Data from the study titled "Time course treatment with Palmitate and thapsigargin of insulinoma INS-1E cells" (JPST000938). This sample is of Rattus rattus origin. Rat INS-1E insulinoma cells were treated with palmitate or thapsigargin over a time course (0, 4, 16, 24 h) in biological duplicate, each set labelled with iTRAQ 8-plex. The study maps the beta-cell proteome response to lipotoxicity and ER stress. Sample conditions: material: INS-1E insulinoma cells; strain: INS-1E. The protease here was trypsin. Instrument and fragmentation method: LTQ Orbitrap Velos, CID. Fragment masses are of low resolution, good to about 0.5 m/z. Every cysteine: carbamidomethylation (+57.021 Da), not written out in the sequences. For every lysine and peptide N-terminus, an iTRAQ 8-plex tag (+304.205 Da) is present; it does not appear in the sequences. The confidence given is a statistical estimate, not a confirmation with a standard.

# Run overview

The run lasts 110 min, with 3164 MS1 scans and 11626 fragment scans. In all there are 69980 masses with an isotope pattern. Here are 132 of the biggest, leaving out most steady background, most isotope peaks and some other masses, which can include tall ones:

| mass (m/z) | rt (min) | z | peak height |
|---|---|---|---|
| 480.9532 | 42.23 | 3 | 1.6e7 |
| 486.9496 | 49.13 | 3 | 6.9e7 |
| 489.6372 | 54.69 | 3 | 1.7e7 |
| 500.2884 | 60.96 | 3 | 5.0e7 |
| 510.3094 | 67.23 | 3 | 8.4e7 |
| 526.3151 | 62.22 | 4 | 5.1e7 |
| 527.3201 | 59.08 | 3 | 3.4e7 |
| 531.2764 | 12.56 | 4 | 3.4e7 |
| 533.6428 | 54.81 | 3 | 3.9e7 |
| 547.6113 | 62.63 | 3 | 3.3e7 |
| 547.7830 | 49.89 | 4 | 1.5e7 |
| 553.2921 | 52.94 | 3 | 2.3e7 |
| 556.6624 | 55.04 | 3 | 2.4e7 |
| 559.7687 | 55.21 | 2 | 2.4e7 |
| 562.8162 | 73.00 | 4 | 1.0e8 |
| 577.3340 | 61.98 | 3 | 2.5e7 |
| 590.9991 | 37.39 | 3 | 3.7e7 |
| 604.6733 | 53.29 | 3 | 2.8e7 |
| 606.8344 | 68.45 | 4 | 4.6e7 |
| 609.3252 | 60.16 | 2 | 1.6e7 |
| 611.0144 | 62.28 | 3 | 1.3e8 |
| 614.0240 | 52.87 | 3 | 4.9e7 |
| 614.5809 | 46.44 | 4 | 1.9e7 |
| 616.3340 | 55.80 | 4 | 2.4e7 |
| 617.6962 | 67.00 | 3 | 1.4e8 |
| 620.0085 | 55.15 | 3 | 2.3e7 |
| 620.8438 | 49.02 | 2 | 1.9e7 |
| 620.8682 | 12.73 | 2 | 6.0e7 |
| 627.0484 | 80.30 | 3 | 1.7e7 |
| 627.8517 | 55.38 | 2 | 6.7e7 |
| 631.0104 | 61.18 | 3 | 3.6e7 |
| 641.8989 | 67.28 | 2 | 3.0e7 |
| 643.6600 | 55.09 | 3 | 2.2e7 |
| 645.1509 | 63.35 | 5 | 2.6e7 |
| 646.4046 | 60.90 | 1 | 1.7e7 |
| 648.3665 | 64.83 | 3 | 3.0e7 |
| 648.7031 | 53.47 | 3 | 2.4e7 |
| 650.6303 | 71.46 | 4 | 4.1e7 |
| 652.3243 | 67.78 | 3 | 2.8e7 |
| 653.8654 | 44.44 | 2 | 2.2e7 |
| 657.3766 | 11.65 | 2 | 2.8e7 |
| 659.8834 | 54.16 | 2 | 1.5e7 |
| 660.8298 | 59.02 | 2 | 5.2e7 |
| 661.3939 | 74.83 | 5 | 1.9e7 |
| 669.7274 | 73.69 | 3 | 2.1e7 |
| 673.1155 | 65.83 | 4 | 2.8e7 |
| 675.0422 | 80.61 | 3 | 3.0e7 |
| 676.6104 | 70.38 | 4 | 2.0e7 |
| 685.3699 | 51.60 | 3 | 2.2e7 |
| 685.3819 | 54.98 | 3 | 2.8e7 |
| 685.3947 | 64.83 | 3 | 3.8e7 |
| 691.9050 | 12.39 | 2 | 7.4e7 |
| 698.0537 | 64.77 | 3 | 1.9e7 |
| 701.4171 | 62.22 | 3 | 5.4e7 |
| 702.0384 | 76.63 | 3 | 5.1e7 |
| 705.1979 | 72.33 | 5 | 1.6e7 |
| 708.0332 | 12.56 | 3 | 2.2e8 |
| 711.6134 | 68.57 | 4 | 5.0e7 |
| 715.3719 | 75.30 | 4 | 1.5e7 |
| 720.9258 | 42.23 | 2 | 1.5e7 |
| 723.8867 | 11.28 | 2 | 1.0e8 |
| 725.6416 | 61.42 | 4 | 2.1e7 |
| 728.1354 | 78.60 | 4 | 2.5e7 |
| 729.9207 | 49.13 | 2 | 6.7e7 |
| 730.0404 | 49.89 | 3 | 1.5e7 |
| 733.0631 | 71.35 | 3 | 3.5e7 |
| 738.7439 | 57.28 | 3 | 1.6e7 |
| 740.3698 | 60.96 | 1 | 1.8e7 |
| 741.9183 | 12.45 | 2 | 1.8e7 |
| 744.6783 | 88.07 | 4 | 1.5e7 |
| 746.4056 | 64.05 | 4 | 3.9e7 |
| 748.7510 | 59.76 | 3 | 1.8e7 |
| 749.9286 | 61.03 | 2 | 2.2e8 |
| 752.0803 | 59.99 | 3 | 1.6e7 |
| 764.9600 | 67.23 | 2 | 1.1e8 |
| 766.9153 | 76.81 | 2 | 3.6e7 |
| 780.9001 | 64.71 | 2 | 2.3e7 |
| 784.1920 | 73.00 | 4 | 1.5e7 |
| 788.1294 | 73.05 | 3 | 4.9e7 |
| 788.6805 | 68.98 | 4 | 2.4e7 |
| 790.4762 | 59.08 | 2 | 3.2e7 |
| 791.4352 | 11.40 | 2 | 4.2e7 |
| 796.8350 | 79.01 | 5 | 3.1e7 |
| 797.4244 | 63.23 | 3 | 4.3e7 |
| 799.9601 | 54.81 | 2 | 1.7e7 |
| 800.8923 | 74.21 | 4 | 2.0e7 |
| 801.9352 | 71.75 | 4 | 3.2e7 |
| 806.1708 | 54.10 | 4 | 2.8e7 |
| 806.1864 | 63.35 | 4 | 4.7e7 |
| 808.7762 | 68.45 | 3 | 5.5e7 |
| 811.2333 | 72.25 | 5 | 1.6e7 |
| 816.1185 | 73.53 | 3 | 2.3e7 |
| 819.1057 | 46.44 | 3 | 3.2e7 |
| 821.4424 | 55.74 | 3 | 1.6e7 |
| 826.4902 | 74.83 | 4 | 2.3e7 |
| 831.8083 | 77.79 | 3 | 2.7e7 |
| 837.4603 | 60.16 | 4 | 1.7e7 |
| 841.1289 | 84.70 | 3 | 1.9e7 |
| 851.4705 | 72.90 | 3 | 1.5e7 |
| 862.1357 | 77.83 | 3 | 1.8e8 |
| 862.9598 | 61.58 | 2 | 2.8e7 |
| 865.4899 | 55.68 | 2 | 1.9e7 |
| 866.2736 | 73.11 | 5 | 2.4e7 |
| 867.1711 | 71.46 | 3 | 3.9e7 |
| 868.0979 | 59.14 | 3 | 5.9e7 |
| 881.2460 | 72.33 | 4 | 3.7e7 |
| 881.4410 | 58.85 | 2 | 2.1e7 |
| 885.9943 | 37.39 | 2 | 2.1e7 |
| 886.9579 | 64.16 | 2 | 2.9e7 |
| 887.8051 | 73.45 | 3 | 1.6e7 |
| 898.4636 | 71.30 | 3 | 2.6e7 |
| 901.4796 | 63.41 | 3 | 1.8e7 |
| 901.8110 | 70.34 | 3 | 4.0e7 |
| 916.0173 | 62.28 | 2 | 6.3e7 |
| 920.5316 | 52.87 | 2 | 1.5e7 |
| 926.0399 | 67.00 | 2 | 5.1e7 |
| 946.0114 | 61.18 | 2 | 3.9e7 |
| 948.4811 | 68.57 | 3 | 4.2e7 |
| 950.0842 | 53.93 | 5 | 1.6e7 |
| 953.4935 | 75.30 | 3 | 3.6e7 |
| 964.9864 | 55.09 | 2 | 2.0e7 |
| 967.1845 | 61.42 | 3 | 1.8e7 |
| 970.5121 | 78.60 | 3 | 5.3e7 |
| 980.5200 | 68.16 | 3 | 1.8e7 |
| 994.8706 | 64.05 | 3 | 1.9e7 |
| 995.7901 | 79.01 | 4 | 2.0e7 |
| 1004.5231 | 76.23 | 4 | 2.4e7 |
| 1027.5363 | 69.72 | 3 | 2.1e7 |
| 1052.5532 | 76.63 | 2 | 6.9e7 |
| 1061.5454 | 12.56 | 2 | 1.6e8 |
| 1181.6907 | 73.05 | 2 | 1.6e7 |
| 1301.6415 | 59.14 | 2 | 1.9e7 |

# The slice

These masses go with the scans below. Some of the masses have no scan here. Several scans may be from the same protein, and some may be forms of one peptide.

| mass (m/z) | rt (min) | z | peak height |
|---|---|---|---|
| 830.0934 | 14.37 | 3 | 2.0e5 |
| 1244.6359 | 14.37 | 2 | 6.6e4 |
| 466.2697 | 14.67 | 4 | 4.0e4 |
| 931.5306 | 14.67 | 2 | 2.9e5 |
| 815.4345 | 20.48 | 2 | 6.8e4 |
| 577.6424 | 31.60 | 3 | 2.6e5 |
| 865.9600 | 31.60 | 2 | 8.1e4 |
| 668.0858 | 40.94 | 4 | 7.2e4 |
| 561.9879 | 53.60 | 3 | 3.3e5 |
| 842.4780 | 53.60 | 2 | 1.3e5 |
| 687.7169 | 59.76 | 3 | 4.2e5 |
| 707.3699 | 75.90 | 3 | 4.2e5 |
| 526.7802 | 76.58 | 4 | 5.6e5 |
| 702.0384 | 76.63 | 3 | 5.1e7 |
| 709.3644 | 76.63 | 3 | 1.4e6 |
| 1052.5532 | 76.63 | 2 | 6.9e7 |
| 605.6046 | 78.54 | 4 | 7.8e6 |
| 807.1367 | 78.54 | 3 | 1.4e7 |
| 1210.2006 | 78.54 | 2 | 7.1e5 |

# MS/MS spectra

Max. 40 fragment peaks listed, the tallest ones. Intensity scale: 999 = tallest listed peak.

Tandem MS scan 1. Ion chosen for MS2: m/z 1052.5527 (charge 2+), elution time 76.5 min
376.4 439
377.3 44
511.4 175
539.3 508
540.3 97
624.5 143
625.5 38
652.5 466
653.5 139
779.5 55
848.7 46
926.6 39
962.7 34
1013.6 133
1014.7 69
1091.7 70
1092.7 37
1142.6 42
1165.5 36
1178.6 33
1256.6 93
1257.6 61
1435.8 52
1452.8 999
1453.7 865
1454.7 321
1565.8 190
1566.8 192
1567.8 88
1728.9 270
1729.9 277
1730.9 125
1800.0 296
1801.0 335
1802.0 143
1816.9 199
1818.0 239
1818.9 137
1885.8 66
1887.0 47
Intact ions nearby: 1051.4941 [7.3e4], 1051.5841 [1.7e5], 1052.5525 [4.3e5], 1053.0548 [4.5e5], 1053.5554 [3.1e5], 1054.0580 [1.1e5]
Call: AYLPVNESFGFTADLR
Probability correct: 99%
Not ruled out: n/a
Matched peaks:
376.4  b1
377.3  b1 isotope
511.4  a2
539.3  b2
540.3  b2 isotope
624.5  a3
652.5  b3
653.5  b3 isotope
779.5  y7
848.7  b5
926.6  y8
962.7  b6
1013.6  y9
1014.7  y9 isotope
1091.7  b7
1092.7  b7 isotope
1142.6  y10
1178.6  b8
1256.6  y11
1257.6  y11 isotope
1435.8  y13-NH3
1452.8  y13
1453.7  y13 isotope
1565.8  y14
1566.8  y14 isotope
1728.9  y15
1729.9  y15 isotope
1800.0  b14-NH3
1801.0  b14-NH3 isotope
1816.9  b14
1818.0  b14 isotope

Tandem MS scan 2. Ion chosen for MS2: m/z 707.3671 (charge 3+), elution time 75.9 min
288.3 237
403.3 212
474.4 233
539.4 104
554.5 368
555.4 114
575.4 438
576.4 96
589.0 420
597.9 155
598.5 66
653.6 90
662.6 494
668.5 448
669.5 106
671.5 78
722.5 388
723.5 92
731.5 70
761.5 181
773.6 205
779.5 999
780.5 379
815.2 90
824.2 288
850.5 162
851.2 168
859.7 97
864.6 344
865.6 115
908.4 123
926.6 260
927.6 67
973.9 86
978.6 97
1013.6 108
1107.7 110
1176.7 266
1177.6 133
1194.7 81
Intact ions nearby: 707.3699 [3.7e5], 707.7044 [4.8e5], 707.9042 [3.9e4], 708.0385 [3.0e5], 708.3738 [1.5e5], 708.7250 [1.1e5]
Call: AYLP[Oxidation]VNESFGFTADLR
Probability correct: 45%
Not ruled out: n/a
Matched peaks:
288.3  y2
403.3  y3
474.4  y4
539.4  b2
554.5  b7²⁺
575.4  y5
576.4  y5 isotope
589.0  b8-H2O²⁺
597.9  b8²⁺
662.6  b9-H2O²⁺
671.5  b9²⁺
722.5  y6
723.5  y6 isotope
761.5  y7-H2O
773.6  b11²⁺
779.5  y7
780.5  y7 isotope
815.2  b12-H2O²⁺
824.2  b12²⁺
850.5  b13-H2O²⁺
859.7  b13²⁺
864.6  b5
865.6  b5 isotope
926.6  y8
927.6  y8 isotope
973.9  b15²⁺
978.6  b6
1013.6  y9
1107.7  b7
1194.7  b8

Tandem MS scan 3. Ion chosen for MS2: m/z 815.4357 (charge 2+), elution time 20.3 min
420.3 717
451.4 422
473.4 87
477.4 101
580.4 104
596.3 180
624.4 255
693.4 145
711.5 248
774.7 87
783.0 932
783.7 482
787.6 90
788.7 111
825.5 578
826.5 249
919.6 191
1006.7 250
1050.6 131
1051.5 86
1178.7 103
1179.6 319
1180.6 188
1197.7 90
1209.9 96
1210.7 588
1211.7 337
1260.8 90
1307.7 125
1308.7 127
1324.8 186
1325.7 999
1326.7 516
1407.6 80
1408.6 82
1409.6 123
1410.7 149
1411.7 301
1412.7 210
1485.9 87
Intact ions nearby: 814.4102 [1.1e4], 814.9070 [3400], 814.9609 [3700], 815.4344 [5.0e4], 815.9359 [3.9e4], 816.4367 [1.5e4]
Call: DGFSNPQEK
Probability correct: 99%
Not ruled out: n/a
Matched peaks:
420.3  b1
451.4  y1
477.4  b2
580.4  y2
596.3  a3
624.4  b3
693.4  b4-H2O
711.5  b4
787.6  y4-H2O
825.5  b5
826.5  b5 isotope
919.6  y5
1006.7  y6
1050.6  b7
1051.5  b7 isotope
1179.6  b8
1180.6  b8 isotope
1210.7  y8
1211.7  y8 isotope

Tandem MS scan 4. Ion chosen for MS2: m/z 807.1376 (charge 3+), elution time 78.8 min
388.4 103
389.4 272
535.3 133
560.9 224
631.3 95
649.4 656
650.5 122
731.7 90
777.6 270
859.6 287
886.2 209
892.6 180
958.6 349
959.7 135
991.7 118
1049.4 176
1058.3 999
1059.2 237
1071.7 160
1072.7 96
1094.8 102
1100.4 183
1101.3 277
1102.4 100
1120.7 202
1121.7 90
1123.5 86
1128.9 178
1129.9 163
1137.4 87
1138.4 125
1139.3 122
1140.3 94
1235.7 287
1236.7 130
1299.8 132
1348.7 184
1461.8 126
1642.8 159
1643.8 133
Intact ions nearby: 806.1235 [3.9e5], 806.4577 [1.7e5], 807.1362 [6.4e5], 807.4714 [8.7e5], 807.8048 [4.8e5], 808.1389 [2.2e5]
Call: TENPLVLIDEVDKIGR
Probability correct: 99%
Not ruled out: n/a
Matched peaks:
389.4  y4²⁺
535.3  b2
560.9  y7²⁺
631.3  b3-H2O
649.4  b3
731.7  y10²⁺
777.6  y4
859.6  b5
886.2  y13²⁺
892.6  y5
958.6  b6
959.7  b6 isotope
991.7  y6
1071.7  b7
1072.7  b7 isotope
1094.8  b14²⁺
1120.7  y7
1121.7  y7 isotope
1123.5  b15²⁺
1235.7  y8
1236.7  y8 isotope
1299.8  b9
1348.7  y9
1461.8  y10
1642.8  b12
1643.8  b12 isotope

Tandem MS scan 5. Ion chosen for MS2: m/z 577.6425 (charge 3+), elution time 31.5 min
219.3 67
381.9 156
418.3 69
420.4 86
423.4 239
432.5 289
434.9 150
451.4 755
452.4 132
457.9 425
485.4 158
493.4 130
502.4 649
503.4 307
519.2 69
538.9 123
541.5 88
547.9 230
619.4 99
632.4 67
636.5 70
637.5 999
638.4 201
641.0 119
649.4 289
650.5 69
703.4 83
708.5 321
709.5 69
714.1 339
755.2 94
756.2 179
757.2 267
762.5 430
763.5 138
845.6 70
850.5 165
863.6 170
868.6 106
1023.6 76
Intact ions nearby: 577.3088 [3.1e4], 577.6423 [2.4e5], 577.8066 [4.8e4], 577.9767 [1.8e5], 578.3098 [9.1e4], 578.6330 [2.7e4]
Call: DSAALTCAGEK
Probability correct: 99%
Not ruled out: n/a
Matched peaks:
381.9  b5²⁺
420.4  b1
423.4  b6-H2O²⁺
432.5  b6²⁺
434.9  y5²⁺
451.4  y1
452.4  y1 isotope
485.4  y6²⁺
538.9  b8-H2O²⁺
547.9  b8²⁺
619.4  y3-H2O
637.5  y3
638.4  y3 isotope
641.0  b10²⁺
649.4  b4
650.5  b4 isotope
708.5  y4
709.5  y4 isotope
762.5  b5
763.5  b5 isotope
845.6  b6-H2O
850.5  y5-H2O
863.6  b6
868.6  y5
1023.6  b7

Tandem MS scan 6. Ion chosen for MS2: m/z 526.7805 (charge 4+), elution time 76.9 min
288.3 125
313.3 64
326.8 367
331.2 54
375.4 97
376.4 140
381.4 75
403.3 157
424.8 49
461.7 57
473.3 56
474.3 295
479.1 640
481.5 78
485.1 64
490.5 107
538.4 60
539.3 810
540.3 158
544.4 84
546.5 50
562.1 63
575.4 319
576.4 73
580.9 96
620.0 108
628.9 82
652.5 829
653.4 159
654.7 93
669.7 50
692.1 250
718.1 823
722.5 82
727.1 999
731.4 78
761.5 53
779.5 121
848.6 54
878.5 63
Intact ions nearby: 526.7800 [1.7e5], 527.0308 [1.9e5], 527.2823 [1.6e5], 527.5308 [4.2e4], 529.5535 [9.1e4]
Same neutral mass as scan 1, in a different charge state and at about the same time. Recurring here: scan 1's b1, b2, b3, b5 and y7.
Call: AYLPVNESFGFTADLR
Probability correct: 99%
Not ruled out: n/a
Matched peaks:
288.3  y2
326.8  b3²⁺
375.4  b4²⁺
376.4  b1
403.3  y3
474.3  y4
539.3  b2
540.3  b2 isotope
575.4  y5
576.4  y5 isotope
580.9  b8-H2O²⁺
620.0  y11-H2O²⁺
628.9  y11²⁺
652.5  b3
653.4  b3 isotope
692.1  b10²⁺
722.5  y6
727.1  y13²⁺
731.4  b4-H2O
761.5  y7-H2O
779.5  y7
848.6  b5

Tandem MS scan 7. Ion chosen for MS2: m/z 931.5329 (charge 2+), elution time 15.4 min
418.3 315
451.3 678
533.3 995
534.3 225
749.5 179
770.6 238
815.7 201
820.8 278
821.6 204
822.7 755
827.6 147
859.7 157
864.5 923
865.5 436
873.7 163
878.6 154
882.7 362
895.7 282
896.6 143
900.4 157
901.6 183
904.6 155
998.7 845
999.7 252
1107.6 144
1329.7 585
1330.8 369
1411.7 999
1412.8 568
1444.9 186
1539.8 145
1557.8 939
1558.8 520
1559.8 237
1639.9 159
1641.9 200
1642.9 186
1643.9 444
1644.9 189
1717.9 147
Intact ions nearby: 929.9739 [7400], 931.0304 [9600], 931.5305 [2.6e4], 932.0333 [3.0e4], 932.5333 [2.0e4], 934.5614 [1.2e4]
Call: LDSEDKDK
Probability correct: 98%
Not ruled out: n/a
Matched peaks:
418.3  b1
451.3  y1
533.3  b2
534.3  b2 isotope
749.5  b4
864.5  b5
865.5  b5 isotope
998.7  y3
999.7  y3 isotope
1329.7  y6
1330.8  y6 isotope
1411.7  b7
1412.8  b7 isotope
1444.9  y7

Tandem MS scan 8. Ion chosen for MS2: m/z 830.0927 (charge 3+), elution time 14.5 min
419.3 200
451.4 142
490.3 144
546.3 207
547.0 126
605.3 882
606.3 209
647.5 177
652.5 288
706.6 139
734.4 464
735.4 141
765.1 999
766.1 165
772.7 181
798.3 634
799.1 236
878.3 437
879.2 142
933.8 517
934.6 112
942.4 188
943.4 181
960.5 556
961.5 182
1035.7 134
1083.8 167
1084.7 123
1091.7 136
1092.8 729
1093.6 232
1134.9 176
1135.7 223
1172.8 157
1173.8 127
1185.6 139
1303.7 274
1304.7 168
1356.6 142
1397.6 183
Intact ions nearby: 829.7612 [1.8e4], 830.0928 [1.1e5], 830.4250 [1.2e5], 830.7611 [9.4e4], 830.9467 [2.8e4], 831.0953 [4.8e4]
Call: NADEPEPQPDCQRPVK
Probability correct: 99%
Not ruled out: n/a
Matched peaks:
419.3  b1
451.4  y1
490.3  b2
546.3  y6²⁺
605.3  b3
606.3  b3 isotope
647.5  y3
652.5  y8²⁺
734.4  b4
735.4  b4 isotope
765.1  y10²⁺
878.3  y12²⁺
942.4  b6-H2O or y13²⁺
960.5  b6
961.5  b6 isotope
1035.7  y15²⁺
1091.7  y6
1185.6  b8
1303.7  y8
1304.7  y8 isotope
1397.6  b10

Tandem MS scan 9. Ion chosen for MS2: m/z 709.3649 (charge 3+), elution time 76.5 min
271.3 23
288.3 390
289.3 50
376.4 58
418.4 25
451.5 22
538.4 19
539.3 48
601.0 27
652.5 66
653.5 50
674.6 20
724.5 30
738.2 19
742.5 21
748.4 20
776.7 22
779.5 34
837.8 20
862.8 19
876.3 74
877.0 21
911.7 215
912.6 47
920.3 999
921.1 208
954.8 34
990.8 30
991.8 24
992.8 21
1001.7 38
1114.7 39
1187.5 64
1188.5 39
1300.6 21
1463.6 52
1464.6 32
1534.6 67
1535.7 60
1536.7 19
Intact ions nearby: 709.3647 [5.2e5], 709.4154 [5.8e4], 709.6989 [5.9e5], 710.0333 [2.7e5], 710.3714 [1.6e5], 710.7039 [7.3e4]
Call: AYLPVNESFGFTADLR and a sodium ion in place of a proton (+21.982 Da), position not fixed by the fragments
Probability correct: 40%
Not ruled out: n/a
Matched peaks:
271.3  y2-NH3
288.3  y2
376.4  b1
539.3  b2
601.0  b8²⁺
652.5  b3
776.7  b11²⁺
779.5  y7
876.3  y15²⁺
920.3  b14²⁺

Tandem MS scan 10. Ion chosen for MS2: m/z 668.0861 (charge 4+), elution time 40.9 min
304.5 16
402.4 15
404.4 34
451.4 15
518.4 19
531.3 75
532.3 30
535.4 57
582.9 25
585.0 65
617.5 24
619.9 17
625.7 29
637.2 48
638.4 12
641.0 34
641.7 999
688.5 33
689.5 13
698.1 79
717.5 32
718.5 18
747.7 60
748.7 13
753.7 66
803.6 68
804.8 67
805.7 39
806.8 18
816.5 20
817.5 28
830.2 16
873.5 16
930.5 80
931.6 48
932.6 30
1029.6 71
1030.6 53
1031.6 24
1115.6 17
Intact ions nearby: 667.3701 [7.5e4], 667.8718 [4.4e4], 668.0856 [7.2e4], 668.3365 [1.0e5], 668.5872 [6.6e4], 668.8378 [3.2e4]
Call: no reliable match

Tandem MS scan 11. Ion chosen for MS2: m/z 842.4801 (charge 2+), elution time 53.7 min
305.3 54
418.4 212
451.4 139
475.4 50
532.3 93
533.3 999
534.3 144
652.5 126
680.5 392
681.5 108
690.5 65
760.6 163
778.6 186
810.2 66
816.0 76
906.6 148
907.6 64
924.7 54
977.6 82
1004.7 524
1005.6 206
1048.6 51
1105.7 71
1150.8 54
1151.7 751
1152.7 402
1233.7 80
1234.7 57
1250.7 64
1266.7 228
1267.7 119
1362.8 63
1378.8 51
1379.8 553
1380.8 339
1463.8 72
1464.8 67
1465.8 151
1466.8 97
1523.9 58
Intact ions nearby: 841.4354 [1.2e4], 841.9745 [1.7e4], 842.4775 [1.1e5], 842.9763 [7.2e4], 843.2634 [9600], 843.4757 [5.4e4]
Call: LDFPEAQQK
Probability correct: 99%
Not ruled out: n/a
Matched peaks:
418.4  b1
451.4  y1
533.3  b2
534.3  b2 isotope
652.5  a3
680.5  b3
681.5  b3 isotope
690.5  y3-NH3
778.6  y4
906.6  b5
977.6  b6
1004.7  y6
1005.6  y6 isotope
1105.7  b7
1151.7  y7
1152.7  y7 isotope
1233.7  b8
1234.7  b8 isotope
1266.7  y8
1267.7  y8 isotope

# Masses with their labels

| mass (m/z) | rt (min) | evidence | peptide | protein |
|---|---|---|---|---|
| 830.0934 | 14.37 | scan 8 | NADEPEPQPDCQRPVK | Phf3 |
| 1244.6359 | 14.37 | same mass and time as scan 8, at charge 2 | NADEPEPQPDCQRPVK | Phf3 |
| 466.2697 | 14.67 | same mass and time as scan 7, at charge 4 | LDSEDKDK | Eef2 |
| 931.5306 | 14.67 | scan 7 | LDSEDKDK | Eef2 |
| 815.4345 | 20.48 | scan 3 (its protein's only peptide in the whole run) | DGFSNPQEK | Znf467 (rests on one peptide) |
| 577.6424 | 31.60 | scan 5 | DSAALTCAGEK | Phf3 |
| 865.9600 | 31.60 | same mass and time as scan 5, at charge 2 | DSAALTCAGEK | Phf3 |
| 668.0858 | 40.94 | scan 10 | unlabelled | - |
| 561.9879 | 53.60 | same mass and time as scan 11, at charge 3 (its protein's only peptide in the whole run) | LDFPEAQQK | Zfp638 (rests on one peptide) |
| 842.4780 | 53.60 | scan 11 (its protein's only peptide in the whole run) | LDFPEAQQK | Zfp638 (rests on one peptide) |
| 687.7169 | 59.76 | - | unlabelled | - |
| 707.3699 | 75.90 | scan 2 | AYLP[Oxidation]VNESFGFTADLR (only a guess) | Eef2, if the peptide is right |
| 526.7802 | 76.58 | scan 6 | AYLPVNESFGFTADLR | Eef2 |
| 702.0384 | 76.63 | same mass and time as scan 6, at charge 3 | AYLPVNESFGFTADLR | Eef2 |
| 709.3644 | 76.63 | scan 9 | AYLPVNESFGFTADLR, carrying a sodium ion in place of a proton (+21.982 Da) at an undetermined site (only a guess) | Eef2, if the peptide is right |
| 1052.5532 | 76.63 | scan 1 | AYLPVNESFGFTADLR | Eef2 |
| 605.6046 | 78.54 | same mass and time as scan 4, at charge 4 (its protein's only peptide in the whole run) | TENPLVLIDEVDKIGR | Lonp1 (rests on one peptide) |
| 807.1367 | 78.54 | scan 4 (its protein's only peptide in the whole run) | TENPLVLIDEVDKIGR | Lonp1 (rests on one peptide) |
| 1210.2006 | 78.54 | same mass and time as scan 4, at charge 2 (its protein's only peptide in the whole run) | TENPLVLIDEVDKIGR | Lonp1 (rests on one peptide) |

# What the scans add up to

- Scans 1, 6 and 7: 2 peptides of Elongation factor 2 (Eef2, P05197, Rattus norvegicus). These scans cover residues 323-330 and 786-801 of its 858 residues. Scans 2 and 9 may belong here too.
- Scans 5 and 8: 2 peptides of PHD finger protein 3 (Phf3, D3ZKI5, Rattus norvegicus). These scans cover residues 509-524 and 861-871 of its 2020 residues.